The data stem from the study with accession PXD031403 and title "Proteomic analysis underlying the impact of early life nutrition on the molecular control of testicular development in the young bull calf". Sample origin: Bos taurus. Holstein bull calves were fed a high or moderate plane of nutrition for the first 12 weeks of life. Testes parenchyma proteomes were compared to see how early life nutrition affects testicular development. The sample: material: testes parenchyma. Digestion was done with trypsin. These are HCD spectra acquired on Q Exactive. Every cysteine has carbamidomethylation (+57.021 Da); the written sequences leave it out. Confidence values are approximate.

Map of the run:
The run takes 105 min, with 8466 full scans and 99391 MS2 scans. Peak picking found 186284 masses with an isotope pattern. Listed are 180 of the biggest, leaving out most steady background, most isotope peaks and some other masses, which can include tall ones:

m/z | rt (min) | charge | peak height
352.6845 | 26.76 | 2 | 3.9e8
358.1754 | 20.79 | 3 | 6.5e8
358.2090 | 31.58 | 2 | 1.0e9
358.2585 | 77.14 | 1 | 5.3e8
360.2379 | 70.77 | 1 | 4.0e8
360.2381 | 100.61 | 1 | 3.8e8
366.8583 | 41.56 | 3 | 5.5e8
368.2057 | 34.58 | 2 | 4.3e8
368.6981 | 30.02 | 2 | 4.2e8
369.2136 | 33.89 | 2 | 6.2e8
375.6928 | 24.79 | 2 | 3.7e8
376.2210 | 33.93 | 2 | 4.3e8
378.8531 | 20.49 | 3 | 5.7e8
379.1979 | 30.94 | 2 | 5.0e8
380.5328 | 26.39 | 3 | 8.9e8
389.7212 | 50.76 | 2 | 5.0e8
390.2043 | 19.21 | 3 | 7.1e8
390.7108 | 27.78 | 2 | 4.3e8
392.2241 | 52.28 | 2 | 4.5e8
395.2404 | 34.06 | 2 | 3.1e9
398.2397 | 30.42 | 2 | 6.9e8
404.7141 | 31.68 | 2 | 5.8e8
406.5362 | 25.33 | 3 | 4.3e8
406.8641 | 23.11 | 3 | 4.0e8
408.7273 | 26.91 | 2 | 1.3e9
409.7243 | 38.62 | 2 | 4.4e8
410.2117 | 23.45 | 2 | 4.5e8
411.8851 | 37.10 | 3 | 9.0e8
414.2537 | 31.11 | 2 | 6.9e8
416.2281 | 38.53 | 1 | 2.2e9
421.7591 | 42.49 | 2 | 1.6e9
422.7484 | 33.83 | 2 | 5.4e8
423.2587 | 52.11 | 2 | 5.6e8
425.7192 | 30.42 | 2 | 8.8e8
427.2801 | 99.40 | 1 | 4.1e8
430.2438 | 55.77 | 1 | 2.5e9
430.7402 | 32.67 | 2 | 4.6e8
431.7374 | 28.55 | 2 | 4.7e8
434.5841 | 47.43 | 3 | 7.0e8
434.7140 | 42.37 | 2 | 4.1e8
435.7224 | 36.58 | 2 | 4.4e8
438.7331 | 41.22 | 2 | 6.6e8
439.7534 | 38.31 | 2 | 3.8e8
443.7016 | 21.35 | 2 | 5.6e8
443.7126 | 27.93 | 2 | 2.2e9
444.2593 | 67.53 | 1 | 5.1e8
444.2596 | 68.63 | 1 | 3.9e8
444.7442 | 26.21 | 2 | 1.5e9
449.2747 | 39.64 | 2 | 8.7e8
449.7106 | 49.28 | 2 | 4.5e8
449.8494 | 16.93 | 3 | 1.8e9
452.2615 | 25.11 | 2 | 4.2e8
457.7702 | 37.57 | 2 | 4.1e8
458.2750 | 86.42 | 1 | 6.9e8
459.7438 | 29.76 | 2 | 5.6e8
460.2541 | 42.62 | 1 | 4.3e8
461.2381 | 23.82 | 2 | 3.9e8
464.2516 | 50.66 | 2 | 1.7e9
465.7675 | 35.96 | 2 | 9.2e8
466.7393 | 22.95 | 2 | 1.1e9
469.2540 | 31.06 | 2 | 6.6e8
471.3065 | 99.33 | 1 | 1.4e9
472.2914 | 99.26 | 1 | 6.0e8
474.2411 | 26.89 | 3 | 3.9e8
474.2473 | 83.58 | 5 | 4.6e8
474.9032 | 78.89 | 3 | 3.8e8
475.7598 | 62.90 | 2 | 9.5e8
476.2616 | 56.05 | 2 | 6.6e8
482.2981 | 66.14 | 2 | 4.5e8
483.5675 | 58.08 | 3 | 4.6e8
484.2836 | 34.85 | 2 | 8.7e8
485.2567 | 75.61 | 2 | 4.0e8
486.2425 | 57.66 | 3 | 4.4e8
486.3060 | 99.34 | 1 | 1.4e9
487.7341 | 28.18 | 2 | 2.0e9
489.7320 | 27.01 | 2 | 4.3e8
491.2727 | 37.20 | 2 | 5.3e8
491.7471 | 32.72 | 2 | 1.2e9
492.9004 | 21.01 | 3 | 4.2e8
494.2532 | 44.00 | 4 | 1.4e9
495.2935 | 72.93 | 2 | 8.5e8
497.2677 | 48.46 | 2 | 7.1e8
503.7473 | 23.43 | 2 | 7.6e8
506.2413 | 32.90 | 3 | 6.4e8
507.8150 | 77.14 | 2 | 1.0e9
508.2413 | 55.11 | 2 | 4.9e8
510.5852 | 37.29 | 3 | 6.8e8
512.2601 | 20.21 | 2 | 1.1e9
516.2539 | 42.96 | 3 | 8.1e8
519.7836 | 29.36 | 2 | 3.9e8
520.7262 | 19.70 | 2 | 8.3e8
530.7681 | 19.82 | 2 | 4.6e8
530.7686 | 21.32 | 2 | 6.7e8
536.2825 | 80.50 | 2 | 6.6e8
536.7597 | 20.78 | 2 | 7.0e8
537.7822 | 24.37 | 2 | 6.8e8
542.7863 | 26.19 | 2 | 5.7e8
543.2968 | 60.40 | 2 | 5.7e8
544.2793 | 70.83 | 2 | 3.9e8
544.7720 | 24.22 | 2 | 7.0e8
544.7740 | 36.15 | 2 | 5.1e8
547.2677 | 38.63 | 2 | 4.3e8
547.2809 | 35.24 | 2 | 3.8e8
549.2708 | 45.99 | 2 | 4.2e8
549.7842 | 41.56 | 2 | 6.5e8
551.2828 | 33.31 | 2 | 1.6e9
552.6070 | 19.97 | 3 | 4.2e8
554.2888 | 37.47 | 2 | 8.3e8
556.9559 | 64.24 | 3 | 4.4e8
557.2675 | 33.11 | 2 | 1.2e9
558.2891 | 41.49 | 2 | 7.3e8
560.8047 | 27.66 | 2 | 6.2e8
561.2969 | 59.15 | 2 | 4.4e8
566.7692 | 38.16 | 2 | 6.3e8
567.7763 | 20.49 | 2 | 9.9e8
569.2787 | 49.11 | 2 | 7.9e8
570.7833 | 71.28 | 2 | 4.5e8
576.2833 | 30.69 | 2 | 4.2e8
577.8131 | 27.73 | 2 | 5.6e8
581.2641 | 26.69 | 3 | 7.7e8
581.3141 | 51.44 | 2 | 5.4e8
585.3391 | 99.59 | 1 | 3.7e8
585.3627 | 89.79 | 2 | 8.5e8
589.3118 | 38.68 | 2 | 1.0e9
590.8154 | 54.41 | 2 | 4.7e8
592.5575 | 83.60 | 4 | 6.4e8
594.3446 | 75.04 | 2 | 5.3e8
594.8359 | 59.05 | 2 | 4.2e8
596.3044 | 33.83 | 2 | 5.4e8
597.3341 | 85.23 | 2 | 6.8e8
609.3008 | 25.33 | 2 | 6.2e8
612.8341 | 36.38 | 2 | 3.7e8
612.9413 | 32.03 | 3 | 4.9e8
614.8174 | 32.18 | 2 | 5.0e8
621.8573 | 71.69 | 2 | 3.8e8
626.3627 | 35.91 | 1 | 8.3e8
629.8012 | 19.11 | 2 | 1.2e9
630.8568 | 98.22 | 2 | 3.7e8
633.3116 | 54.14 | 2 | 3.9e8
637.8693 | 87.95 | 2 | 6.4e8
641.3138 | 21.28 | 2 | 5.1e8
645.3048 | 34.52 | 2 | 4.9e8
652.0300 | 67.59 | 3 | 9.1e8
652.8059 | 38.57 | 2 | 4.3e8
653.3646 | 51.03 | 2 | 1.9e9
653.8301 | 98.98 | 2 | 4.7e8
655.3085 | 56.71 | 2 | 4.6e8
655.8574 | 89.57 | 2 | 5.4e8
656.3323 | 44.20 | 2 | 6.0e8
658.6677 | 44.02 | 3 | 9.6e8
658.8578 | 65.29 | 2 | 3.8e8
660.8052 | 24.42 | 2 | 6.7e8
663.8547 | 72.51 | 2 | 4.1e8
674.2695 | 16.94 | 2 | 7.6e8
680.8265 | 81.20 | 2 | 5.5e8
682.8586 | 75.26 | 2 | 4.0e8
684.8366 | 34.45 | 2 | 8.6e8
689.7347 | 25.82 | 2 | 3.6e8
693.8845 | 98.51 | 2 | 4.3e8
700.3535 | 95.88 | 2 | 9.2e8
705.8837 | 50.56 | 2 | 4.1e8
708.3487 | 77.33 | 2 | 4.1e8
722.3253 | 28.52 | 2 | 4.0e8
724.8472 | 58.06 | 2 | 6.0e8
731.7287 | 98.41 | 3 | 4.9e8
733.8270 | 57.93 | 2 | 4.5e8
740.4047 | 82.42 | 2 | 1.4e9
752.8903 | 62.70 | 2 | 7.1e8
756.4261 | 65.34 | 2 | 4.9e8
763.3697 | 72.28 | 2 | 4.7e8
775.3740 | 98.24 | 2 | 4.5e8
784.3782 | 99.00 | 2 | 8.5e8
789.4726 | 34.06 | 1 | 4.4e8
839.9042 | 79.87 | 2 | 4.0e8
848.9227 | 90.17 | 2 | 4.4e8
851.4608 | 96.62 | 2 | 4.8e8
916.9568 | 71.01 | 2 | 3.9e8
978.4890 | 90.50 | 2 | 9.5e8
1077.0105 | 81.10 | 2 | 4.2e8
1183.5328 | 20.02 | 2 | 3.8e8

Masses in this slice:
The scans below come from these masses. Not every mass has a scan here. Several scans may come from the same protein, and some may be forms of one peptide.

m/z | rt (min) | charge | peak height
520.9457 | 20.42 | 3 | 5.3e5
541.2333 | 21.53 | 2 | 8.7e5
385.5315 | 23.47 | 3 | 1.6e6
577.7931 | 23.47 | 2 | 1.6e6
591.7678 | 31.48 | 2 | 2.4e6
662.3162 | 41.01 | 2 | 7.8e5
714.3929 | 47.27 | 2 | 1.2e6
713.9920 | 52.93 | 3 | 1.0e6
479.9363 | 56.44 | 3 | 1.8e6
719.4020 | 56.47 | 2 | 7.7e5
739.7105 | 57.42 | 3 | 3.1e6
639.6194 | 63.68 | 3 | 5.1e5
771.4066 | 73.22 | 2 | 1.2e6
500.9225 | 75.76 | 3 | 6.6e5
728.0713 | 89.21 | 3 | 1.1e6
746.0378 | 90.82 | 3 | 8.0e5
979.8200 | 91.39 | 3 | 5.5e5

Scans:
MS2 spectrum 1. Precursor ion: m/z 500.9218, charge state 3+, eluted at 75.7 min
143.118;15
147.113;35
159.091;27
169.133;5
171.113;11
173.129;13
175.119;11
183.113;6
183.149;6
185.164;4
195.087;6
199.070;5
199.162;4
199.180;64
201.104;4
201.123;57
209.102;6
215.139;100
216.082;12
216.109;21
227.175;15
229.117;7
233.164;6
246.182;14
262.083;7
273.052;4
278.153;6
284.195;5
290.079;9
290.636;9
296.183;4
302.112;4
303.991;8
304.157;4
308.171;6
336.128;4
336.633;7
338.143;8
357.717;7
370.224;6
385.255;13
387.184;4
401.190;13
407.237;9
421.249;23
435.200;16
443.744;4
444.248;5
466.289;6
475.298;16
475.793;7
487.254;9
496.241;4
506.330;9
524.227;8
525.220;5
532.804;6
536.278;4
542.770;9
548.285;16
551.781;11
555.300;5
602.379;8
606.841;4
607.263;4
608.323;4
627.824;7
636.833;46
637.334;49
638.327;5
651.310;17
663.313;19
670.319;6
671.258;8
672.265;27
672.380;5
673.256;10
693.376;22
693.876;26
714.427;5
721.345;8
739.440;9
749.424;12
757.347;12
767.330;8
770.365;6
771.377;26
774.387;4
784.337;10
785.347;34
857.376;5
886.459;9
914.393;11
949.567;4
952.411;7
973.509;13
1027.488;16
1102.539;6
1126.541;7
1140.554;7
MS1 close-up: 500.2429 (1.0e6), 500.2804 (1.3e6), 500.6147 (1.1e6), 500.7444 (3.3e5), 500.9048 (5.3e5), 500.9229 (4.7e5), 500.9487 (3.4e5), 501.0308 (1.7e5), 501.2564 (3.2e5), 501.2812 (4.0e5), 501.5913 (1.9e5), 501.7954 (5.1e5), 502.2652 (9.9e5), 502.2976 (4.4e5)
Peak labels:
147.11,y1 +K
602.38,y5
739.44,y6 +H
370.22,y6++
949.57,y8 +PL
475.30,y8++
532.80,y9++ +D
290.08,b2 +CE
466.29,y8-H2O++
262.08,a2
Match: CEFDPLHTQLLK
Assignment confidence: 0.90
Probably mixed in: HGIVEDWDLMER, charge 3, m/z 500.57; its peaks: y1 175.12, b2 195.09, y2 304.16, b3 308.17, b4 407.24, y3 435.20, b5 536.28, y4 548.29, y5 663.31, b8 952.41

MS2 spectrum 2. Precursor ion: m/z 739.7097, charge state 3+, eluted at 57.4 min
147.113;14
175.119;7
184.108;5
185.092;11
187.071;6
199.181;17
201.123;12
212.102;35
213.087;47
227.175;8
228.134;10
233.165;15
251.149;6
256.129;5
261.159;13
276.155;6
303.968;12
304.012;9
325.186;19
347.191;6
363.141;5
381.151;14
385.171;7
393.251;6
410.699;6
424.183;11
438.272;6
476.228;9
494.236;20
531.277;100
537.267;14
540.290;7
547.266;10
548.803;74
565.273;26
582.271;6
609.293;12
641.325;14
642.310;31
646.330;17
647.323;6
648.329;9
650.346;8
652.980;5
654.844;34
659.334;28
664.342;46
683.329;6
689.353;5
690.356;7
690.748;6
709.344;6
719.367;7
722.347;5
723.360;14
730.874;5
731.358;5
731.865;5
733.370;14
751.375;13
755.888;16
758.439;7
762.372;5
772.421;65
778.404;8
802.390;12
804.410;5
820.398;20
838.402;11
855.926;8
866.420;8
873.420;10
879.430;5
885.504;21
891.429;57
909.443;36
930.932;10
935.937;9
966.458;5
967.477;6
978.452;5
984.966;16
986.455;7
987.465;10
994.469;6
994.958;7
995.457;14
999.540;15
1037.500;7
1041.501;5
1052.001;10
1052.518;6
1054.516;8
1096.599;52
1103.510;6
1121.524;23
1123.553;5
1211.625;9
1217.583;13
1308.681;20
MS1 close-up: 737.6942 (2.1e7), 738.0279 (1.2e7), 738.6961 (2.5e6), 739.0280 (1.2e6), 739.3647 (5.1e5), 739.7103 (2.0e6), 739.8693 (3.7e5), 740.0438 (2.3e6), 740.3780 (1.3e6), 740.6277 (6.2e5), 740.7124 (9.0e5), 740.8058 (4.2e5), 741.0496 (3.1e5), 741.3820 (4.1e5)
Peak labels:
147.11,y1 +K
276.16,y2 +E
347.19,y3 +A
531.28,y5 +PS
659.33,y6 +Q
772.42,y7 +I
885.50,y8 +L
999.54,y9 +N
1096.60,y10 +P
548.80,y10++
1211.63,y11 +D
1308.68,y12 +P
654.84,y12++
690.36,y13++ +A
381.15,b3 +ENH
494.24,b4 +L
565.27,b5 +A
664.34,b6 +V
751.38,b7 +S
838.40,b8 +S
909.44,b9 +A
1121.52,b11 +PD
723.36,b14++ +PNL
641.33,y6-H2O
642.31,y6-NH3
540.29,y10-NH3++
363.14,b3-H2O
476.23,b4-H2O
547.27,b5-H2O
646.33,b6-H2O
820.40,b8-H2O
410.70,b8-H2O++
891.43,b9-H2O
1103.51,b11-H2O
184.11,PN-CO internal
185.09,PS internal
199.18,LI-CO internal
212.10,PN internal
213.09,PD internal
227.18,LI internal
228.13,NL internal
251.15,HL internal
256.13,SAP internal
325.19,PNL internal
385.17,PSAE internal
424.18,PDPN internal
438.27,PNLI internal
537.27,PDPNL internal
650.35,PDPNLI internal
Match: ENHLAVSSAPDPNLIQPSAEK
Assignment confidence: 0.99

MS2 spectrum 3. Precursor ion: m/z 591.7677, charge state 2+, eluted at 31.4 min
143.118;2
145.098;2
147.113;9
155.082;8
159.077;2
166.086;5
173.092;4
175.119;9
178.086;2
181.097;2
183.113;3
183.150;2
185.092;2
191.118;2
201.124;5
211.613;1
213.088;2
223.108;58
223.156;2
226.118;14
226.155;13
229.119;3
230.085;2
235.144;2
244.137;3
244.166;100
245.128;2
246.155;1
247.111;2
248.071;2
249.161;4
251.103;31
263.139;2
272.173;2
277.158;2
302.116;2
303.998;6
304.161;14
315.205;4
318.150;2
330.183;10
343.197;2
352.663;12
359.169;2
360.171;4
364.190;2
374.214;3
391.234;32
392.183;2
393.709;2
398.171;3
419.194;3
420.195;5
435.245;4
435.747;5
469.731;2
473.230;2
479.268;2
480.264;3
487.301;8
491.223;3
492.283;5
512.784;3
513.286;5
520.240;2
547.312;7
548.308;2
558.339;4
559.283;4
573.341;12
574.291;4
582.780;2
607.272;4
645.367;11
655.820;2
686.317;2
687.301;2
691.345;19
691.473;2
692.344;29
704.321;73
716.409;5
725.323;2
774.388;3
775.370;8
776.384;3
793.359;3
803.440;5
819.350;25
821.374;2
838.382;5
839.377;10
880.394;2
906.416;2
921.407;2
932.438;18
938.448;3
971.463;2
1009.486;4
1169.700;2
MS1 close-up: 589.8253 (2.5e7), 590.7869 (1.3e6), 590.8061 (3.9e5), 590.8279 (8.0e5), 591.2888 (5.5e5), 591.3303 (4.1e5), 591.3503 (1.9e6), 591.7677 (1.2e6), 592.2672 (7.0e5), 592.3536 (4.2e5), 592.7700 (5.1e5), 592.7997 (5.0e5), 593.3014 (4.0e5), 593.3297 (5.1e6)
Peak labels:
175.12,y1 +R
304.16,y2 +E
419.19,y3 +D
520.24,y4 +T
607.27,y5 +S
704.32,y6 +P
352.66,y6++
819.35,y7 +D
932.44,y8 +I
251.10,b2 +SY
364.19,b3 +I
686.32,y6-H2O
687.30,y6-NH3
223.11,a2
392.18,YID internal
Match: SYIDPSTDER
Assignment confidence: 0.99

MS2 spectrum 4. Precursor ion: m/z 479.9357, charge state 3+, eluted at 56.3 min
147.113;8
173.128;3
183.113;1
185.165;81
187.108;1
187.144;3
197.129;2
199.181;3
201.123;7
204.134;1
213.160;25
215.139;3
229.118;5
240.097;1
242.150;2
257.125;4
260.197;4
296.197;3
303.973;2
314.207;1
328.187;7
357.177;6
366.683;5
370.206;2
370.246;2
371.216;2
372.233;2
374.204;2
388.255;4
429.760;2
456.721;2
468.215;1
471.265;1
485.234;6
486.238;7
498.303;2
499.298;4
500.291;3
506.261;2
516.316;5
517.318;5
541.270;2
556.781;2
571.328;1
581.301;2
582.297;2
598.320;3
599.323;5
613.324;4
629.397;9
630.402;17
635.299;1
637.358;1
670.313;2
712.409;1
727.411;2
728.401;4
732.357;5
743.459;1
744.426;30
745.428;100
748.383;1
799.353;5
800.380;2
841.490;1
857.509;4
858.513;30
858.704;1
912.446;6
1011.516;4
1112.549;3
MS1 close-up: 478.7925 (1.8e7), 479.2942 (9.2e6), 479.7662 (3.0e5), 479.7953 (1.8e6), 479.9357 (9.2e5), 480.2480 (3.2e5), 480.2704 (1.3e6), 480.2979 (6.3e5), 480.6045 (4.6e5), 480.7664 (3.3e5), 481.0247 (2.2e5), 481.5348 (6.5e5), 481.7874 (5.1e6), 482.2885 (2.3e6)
Peak labels:
147.11,y1 +K
541.27,y4 +HEQ
670.31,y5 +E
799.35,y6 +E
912.45,y7 +I
456.72,y7++
1011.52,y8 +V
506.26,y8++
1112.55,y9 +T
556.78,y9++
613.32,y10++ +I
213.16,b2 +IV
185.17,a2
296.20,VIT-H2O internal
314.21,VIT internal
Match: IVITVIEEHEQK
Assignment confidence: 0.99
Probably mixed in: VLDLQQIK, charge 2, m/z 478.79; its peaks: y2 260.20, b3 328.19, y3 388.26, y4 516.32, y5 629.40, y6 744.43, y7 857.51

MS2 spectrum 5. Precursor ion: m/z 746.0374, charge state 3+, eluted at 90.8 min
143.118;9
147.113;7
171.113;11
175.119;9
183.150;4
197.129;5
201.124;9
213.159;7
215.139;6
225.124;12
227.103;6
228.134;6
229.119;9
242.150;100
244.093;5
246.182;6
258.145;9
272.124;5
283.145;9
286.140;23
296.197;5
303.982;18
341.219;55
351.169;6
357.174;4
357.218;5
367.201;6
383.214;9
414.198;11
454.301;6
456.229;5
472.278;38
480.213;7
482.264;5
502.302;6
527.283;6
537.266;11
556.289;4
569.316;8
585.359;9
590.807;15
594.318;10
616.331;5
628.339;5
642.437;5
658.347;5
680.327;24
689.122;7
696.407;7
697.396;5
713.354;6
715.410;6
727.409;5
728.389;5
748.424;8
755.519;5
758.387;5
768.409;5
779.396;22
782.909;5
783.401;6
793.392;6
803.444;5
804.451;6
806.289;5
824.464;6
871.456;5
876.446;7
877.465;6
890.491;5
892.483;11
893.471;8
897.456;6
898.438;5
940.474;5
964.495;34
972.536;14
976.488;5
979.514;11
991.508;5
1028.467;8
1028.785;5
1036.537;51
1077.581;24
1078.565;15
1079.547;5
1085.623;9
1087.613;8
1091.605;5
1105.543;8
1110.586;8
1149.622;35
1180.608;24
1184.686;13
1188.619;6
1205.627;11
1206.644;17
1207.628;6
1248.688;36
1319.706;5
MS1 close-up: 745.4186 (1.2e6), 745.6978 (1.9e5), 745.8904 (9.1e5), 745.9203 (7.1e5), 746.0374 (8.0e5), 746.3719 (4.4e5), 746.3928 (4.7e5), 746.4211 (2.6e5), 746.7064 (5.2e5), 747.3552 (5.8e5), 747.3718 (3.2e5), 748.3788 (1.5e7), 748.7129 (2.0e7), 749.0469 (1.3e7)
Peak labels:
175.12,y1 +R
456.23,y4 +GSH
569.32,y5 +L
768.41,y7 +AQ
897.46,y8 +E
1180.61,y11 +PSV
590.81,y11++
782.91,y15++
940.47,y17++ +EW
229.12,b2 +LD
286.14,b3 +G
357.17,b4 +A
201.12,a2
258.15,a3
Match: LDGAEWGVDLPSVEAQLGSHR
Assignment confidence: 0.90
Probably mixed in: IQVLGSLVSLEM(+15.99)GK, charge 2, m/z 745.42; its peaks: y1 147.11, b2 242.15, b3 341.22, y3 351.17, b4 454.30, y4 480.21, y6 680.33, y7 779.40, y8 892.48, y9 979.51, y10 1036.54, y11 1149.62, y12 1248.69

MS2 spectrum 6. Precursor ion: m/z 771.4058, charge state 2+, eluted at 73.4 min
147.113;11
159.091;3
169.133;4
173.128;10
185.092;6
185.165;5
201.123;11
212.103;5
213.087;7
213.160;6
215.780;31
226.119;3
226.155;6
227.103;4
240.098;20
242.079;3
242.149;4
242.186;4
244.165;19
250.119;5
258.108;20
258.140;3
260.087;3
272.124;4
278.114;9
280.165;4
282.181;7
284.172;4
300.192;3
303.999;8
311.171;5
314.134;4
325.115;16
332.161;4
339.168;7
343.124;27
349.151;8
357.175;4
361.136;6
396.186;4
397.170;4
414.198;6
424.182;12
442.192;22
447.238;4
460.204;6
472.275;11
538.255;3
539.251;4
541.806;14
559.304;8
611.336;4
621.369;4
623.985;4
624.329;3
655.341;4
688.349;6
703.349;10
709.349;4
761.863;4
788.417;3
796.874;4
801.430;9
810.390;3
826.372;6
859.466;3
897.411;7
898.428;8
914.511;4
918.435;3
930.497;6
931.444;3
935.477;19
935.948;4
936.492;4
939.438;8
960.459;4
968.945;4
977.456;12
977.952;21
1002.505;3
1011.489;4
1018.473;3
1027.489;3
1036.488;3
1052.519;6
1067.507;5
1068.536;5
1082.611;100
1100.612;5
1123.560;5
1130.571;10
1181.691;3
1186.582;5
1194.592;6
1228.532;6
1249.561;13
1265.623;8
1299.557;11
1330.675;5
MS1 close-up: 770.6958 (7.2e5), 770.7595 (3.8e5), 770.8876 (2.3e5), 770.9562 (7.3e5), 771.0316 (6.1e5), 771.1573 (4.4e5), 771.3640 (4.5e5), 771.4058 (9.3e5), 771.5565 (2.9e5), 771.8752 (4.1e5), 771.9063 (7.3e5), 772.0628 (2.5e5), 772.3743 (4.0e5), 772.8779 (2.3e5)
Peak labels:
147.11,y1 +K
472.28,y4 +PVE
559.30,y5 +S
688.35,y6 +E
801.43,y7 +L
914.51,y8 +L
1082.61,y10 +PA
541.81,y10++
1181.69,y11 +V
260.09,b3 +DGS
361.14,b4 +T
460.20,b5 +V
258.14,y2-H2O
242.08,b3-H2O
343.12,b4-H2O
442.19,b5-H2O
539.25,b6-H2O
1052.52,b11-H2O
282.18,PAL internal
314.13,ESP internal
611.34,PALLES internal
Match: DGSTVPALLESPVEK
Assignment confidence: 0.99

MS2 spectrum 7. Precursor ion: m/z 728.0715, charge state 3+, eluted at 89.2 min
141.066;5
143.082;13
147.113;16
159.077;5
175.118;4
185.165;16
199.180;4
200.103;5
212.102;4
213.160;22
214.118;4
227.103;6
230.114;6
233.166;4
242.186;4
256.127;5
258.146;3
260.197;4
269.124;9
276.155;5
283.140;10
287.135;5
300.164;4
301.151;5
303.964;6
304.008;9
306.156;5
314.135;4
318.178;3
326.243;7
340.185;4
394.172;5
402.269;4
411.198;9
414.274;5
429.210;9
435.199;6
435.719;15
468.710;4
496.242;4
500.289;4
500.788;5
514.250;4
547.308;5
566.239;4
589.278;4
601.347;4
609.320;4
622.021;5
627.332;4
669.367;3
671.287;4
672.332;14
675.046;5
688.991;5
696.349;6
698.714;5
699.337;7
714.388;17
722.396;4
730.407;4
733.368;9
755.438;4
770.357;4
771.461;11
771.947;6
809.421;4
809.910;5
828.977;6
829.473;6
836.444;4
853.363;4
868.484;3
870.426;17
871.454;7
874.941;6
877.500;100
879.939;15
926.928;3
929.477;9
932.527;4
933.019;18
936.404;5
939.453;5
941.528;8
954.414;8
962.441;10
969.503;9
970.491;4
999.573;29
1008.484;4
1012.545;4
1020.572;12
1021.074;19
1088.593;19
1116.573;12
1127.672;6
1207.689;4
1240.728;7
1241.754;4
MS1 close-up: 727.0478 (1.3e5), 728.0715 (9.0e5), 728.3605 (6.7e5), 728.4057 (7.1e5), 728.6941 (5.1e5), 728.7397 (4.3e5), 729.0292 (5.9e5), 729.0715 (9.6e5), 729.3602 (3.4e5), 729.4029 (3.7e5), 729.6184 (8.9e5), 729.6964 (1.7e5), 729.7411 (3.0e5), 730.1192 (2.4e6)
Peak labels:
147.11,y1 +K
276.16,y2 +E
547.31,y5 +SAI
999.57,y9
500.29,y9++
1127.67,y10 +K
771.46,y14++
828.98,y15++ +D
877.50,y16++ +P
941.53,y17++ +Q
1020.57,y19++ +GT
143.08,b2 +AA
200.10,b3 +G
301.15,b4 +T
429.21,b5 +Q
258.15,y2-H2O
932.53,y17-H2O++
933.02,y17-NH3++
283.14,b4-H2O
411.20,b5-H2O
722.40,precursor-NH3+++
212.10,AGT-H2O internal
230.11,AGT internal
269.12,GTQ-H2O internal
287.14,GTQ internal
314.14,PDT internal
340.19,PEL internal
514.25,PDTSI internal
627.33,PDTSIL internal
500.79,y9++ 13C
829.47,y15++ 13C
1021.07,y19++ 13C
Match: AAGTQPDTSILKPELLSAIEK
Assignment confidence: 0.99

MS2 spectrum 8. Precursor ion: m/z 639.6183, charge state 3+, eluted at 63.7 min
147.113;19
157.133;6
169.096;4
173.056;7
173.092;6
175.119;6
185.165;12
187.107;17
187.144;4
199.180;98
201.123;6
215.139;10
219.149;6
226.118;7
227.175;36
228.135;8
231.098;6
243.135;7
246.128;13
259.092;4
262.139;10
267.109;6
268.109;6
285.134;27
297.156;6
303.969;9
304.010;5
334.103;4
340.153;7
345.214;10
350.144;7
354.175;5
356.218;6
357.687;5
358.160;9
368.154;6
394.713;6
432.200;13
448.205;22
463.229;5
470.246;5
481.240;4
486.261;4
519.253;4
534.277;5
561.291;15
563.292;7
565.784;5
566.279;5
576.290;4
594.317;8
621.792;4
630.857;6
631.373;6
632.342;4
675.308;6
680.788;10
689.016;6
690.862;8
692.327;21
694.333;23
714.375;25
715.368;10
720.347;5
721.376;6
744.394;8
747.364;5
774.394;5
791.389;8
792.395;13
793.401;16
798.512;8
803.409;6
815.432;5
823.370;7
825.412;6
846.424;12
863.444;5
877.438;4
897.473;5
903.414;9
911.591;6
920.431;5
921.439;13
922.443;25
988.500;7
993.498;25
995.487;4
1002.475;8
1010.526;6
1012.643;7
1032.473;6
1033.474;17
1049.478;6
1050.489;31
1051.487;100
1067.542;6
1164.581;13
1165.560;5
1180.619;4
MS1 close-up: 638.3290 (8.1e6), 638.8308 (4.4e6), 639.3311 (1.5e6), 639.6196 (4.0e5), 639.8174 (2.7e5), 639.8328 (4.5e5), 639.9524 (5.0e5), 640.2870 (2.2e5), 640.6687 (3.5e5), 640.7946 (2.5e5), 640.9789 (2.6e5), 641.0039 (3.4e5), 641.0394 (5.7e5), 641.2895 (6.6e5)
Peak labels:
147.11,y1 +K
470.25,y3 +HW
714.38,y5 +PF
357.69,y5++
1010.53,y8 +PAQ
1067.54,y9 +G
534.28,y9++
1180.62,y10 +L
173.06,b2 +GD
825.41,y6-NH3
993.50,y8-NH3
Match: GDECQM(+15.99)LGPAQPFHWK
Assignment confidence: 0.90
Probably mixed in: LIEEVMIGEDK, charge 2, m/z 638.33; its peaks: b2 227.18, y2 262.14, b3 356.22, y4 448.21, y5 561.29, y6 692.33, b6 715.37, y9 1049.48

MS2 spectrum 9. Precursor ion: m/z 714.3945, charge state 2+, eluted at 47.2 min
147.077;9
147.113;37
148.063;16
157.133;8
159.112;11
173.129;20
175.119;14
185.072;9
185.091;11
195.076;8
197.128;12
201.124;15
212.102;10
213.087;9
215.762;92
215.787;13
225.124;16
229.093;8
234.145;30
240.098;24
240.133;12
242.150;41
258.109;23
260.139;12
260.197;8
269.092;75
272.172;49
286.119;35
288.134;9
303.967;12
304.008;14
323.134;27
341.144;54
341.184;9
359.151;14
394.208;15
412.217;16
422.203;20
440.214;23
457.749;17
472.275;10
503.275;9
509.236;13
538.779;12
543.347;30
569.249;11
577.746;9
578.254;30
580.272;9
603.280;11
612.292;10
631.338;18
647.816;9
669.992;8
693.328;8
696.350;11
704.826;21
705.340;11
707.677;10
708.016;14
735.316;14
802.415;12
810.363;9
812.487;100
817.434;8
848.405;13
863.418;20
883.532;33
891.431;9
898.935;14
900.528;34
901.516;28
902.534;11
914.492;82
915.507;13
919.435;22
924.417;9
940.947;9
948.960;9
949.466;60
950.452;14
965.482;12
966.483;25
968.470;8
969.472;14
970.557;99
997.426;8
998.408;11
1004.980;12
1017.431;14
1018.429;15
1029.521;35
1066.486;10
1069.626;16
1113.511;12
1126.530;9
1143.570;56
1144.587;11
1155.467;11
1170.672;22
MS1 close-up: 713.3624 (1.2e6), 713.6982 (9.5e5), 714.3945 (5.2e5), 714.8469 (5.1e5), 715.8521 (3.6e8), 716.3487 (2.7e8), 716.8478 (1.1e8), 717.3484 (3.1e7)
Peak labels:
147.11,y1 +K
234.15,y2 +S
543.35,y5 +PLV
812.49,y8 +PAT
883.53,y9 +A
970.56,y10 +S
1069.63,y11 +V
1170.67,y12 +T
258.11,b2 +EQ
359.15,b3 +T
240.10,b2-H2O
341.14,b3-H2O
440.21,b4-H2O
240.13,APA internal
341.18,APAT internal
Match: EQTVSAPATPLVSK
Assignment confidence: 0.99

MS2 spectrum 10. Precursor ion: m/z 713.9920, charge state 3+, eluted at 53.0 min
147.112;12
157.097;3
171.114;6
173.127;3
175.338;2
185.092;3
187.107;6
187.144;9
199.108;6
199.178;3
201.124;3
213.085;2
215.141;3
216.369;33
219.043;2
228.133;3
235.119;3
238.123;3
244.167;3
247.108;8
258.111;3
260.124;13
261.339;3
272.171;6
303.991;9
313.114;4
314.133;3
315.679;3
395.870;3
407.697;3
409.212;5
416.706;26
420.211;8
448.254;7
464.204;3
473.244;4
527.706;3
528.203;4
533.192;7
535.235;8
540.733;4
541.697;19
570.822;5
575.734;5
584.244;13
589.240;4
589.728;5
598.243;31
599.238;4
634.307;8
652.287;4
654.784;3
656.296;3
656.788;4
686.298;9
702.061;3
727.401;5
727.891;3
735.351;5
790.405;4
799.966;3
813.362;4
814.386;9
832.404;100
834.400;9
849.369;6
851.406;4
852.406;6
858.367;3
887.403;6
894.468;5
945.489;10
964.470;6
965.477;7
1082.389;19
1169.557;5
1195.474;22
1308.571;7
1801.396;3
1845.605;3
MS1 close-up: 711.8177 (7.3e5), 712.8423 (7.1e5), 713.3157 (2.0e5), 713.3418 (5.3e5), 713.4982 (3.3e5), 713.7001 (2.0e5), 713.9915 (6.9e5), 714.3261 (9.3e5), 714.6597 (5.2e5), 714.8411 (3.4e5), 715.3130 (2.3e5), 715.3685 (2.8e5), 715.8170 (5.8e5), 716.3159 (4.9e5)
Peak labels:
147.11,y1 +K
420.21,y4 +GTD
535.24,y5 +D
634.31,y6 +V
735.35,y7 +T
832.40,y8 +P
416.71,y8++
945.49,y9 +L
473.24,y9++
213.09,b2 +DP
314.13,b3 +T
1082.39,b10
541.70,b10++
1195.47,b11 +L
598.24,b11++
1308.57,b12 +L
654.78,b12++
814.39,y8-H2O
407.70,y8-H2O++
533.19,b10-NH3++
589.24,b11-H2O++
589.73,b11-NH3++
185.09,a2
171.11,PT-CO internal
173.13,TV-CO internal
199.11,PT internal
201.12,TV internal
228.13,NL internal
Match: DPTCAHGNDNLLPTVDGTDK
Assignment confidence: 0.99

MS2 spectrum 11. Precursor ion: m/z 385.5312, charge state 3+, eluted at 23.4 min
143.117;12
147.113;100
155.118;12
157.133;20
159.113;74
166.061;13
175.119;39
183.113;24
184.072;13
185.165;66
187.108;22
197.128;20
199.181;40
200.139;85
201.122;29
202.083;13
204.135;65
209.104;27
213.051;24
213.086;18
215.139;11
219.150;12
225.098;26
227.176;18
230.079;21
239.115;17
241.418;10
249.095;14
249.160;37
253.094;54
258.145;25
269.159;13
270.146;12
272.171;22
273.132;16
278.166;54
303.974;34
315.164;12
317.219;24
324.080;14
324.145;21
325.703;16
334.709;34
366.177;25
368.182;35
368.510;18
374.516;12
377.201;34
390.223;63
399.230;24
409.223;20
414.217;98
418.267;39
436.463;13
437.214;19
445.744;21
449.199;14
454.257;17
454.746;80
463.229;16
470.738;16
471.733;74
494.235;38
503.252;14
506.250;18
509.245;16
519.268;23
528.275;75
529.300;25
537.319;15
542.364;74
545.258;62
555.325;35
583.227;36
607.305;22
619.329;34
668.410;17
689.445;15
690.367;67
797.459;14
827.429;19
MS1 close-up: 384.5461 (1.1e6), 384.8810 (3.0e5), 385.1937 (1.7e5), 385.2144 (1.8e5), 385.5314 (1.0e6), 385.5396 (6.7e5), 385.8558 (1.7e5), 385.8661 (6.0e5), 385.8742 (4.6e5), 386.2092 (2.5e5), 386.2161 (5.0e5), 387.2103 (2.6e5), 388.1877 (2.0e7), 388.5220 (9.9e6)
Peak labels:
147.11,y1 +K
204.14,y2 +G
317.22,y3 +L
159.11,y3++
418.27,y4 +T
555.33,y5 +H
278.17,y5++
668.41,y6 +I
334.71,y6++
797.46,y7 +E
399.23,y7++
230.08,b2 +ND
187.11,y2-NH3
201.12,y4-NH3++
537.32,y5-H2O
269.16,y5-H2O++
325.70,y6-H2O++
390.22,y7-H2O++
454.26,y8-H2O++
454.75,y8-NH3++
213.05,b2-NH3
202.08,a2
409.22,HTLG internal
Match: NDQEIHTLGK
Assignment confidence: 0.99
Probably mixed in: VIDHAIETEK, charge 3, m/z 385.54; its peaks: y3 377.20, y4 506.25, y5 619.33, y6 690.37, y7 827.43

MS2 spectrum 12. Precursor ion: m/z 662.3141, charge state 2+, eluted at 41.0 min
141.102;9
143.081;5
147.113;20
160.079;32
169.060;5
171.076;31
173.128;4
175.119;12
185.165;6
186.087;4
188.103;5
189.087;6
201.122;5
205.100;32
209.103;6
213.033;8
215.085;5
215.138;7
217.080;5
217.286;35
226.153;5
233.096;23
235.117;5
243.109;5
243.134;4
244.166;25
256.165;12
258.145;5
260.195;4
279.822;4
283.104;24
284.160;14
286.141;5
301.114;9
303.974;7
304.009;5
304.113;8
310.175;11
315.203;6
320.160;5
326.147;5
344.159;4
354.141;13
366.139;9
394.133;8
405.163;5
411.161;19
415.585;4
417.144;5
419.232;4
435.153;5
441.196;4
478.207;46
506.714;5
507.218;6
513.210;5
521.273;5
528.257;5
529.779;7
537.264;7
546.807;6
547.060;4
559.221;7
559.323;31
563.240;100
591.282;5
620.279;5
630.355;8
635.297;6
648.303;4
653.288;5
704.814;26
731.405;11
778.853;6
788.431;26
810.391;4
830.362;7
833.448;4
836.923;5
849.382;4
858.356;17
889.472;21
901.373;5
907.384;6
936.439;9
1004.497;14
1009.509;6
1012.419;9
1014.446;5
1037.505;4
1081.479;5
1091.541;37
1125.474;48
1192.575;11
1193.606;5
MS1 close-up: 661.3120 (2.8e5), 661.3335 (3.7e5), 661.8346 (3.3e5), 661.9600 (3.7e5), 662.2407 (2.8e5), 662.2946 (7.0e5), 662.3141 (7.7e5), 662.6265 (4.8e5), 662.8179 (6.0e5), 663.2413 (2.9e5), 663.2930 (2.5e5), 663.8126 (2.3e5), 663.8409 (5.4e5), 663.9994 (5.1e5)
Peak labels:
147.11,y1 +K
244.17,y2 +P
315.20,y3 +A
559.32,y5 +PF
630.36,y6 +A
731.41,y7 +T
788.43,y8 +G
889.47,y9 +T
1004.50,y10 +D
1091.54,y11 +S
1192.58,y12 +T
233.10,b2 +MT
435.15,b4 +SD
226.15,y2-H2O
537.26,y11-H2O++
215.09,b2-H2O
417.14,b4-H2O
205.10,a2
304.11,TSD internal
405.16,TSDT internal
Match: MTSDTGTAPFAPK
Assignment confidence: 0.99

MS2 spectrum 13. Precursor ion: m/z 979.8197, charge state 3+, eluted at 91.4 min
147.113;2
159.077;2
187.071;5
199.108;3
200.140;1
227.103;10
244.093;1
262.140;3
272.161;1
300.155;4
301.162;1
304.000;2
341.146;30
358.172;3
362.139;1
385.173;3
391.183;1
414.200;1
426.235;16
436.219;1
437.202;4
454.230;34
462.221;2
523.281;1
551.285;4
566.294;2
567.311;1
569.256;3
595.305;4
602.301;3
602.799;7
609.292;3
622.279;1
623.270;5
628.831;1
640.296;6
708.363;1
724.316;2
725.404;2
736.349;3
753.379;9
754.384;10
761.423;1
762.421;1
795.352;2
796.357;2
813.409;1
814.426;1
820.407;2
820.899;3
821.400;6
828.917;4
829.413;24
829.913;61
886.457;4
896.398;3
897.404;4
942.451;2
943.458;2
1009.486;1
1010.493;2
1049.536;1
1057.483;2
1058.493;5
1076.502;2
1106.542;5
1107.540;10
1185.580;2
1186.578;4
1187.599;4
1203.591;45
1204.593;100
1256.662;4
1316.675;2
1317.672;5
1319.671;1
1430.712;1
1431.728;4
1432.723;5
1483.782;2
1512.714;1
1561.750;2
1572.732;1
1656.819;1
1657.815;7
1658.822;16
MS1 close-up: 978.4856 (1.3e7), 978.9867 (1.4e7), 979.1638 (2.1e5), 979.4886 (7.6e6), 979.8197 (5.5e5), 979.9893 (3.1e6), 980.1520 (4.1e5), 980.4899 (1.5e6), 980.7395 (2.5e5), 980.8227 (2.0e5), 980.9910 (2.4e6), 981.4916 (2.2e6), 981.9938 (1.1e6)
Peak labels:
147.11,y1 +K
1256.66,y11
628.83,y11++
1186.58,y20++
566.29,b5
762.42,b7 +PV
454.23,b8-H2O++
Match: VSEHIPVYQQEENQPDVWTLLNGNK
Assignment confidence: 0.60
Probably mixed in: DAIPENLPPLTADFAEDK, charge 2, m/z 978.48; its peaks: b2 187.07, y2 262.14, b3 300.16, y3 391.18, y4 462.22, y5 609.29, b6 640.30, y6 724.32, b7 753.38, y7 795.35, y8 896.40, y9 1009.49, y10 1106.54, y11 1203.59, y12 1316.68, y13 1430.71, y15 1656.82

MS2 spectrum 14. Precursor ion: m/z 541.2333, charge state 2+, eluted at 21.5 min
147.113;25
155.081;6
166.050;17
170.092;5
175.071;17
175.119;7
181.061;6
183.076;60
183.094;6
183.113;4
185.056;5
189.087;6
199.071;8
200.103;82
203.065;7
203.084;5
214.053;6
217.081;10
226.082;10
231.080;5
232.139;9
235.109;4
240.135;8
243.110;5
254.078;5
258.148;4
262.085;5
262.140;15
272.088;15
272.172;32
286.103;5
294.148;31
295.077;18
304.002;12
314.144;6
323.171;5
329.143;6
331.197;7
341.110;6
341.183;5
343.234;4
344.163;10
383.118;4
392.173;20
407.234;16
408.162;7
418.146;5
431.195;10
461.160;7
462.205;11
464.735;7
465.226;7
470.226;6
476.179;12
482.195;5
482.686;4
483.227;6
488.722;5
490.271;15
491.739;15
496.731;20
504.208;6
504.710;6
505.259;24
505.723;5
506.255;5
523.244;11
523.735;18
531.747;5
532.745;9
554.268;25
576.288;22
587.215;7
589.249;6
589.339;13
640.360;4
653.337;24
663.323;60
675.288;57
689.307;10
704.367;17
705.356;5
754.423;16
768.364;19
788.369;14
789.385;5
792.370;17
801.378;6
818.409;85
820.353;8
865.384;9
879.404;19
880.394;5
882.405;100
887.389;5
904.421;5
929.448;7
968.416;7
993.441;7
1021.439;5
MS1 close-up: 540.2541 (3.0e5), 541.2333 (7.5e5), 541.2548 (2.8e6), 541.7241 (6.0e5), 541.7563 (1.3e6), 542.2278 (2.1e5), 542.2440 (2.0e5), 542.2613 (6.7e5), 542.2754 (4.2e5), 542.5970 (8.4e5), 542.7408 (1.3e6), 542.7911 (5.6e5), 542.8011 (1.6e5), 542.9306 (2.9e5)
Peak labels:
175.12,y1 +R
232.14,y2 +G
392.17,y3 +C
505.26,y4 +L
576.29,y5 +A
663.32,y6 +S
792.37,y7 +E
879.40,y8 +S
203.07,b2 +DS
431.20,y8-H2O++
185.06,b2-H2O
272.09,b3-H2O
175.07,a2
Match: DSSESALCGR
Assignment confidence: 0.99
Probably mixed in: AQNDVM(+15.99)IM(+15.99)K, charge 2, m/z 541.26; its peaks: y1 147.11, b2 200.10, y2 294.15, b3 314.14, y3 407.23, y4 554.27, y5 653.34, y6 768.36, y7 882.41

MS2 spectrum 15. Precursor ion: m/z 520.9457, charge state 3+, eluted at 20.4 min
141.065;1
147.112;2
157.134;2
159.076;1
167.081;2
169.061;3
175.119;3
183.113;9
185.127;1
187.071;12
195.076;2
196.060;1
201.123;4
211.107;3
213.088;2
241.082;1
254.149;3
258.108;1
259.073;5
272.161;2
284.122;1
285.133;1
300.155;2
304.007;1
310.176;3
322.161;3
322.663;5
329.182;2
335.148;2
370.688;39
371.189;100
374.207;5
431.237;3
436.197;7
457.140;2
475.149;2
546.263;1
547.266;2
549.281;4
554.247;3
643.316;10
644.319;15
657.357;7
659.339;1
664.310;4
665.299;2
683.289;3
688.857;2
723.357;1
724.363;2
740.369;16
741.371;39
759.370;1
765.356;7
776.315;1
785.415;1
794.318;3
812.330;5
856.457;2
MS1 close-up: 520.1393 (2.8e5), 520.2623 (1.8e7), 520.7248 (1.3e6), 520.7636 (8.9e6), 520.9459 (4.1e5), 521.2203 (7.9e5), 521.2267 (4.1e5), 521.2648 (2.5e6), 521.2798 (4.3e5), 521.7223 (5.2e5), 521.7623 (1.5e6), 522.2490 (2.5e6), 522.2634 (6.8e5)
Peak labels:
147.11,y1 +K
659.34,y7
688.86,y14++
724.36,y15++ +A
185.13,b2 +LA
272.16,b3 +S
547.27,b6 +TSS
254.15,b3-H2O
157.13,a2
Match: LASTSSVQKPTGAEGK
Assignment confidence: 0.90
Probably mixed in: EGIPPDQQR, charge 2, m/z 520.26; its peaks: y1 175.12, b2 187.07, b3 300.16, y3 431.24, y4 546.26, y5 643.32, y6 740.37

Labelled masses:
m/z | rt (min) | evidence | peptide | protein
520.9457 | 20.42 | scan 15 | LASTSSVQKPTGAEGK | TACC1
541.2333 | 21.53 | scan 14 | DSSESALCGR | Bone marrow stromal antigen 2 (F1N713)
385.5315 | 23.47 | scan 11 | NDQEIHTLGK | COBLL1
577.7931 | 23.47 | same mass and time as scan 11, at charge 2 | NDQEIHTLGK | COBLL1
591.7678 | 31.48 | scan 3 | SYIDPSTDER | PLEC
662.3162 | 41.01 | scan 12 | MTSDTGTAPFAPK | COBLL1
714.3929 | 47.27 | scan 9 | EQTVSAPATPLVSK | COBLL1
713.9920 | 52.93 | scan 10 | DPTCAHGNDNLLPTVDGTDK | COBLL1
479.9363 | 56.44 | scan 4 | IVITVIEEHEQK | PLEC
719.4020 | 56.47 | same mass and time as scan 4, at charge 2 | IVITVIEEHEQK | PLEC
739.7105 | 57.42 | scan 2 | ENHLAVSSAPDPNLIQPSAEK | COBLL1
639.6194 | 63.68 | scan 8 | GDECQM(+15.99)LGPAQPFHWK | PLEC
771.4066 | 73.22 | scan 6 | DGSTVPALLESPVEK | TACC1
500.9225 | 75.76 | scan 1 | CEFDPLHTQLLK | COBLL1
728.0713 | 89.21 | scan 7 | AAGTQPDTSILKPELLSAIEK | UBXN6
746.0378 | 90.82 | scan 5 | LDGAEWGVDLPSVEAQLGSHR | PLEC
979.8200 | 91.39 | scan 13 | VSEHIPVYQQEENQPDVWTLLNGNK (uncertain) | SELENOP, if the peptide is right

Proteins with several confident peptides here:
- Scans 1, 2, 9, 10, 11 and 12: 6 peptides of Cordon-bleu WH2 repeat protein like 1 (COBLL1, A0A3Q1NNE9). These scans cover residues 208-219, 293-306, 655-675, 754-773, 836-845 and 907-919 of its 1213 residues.
- Scans 3, 4, 5 and 8: 4 peptides of Plectin (PLEC, E1BF59). These scans cover residues 665-685, 951-966, 3082-3093 and 3969-3978 of its 4671 residues.
- Scans 6 and 15: 2 peptides of Transforming acidic coiled-coil containing protein 1 (TACC1, A0A3Q1LSQ0). These scans cover residues 446-461 and 503-517 of its 742 residues.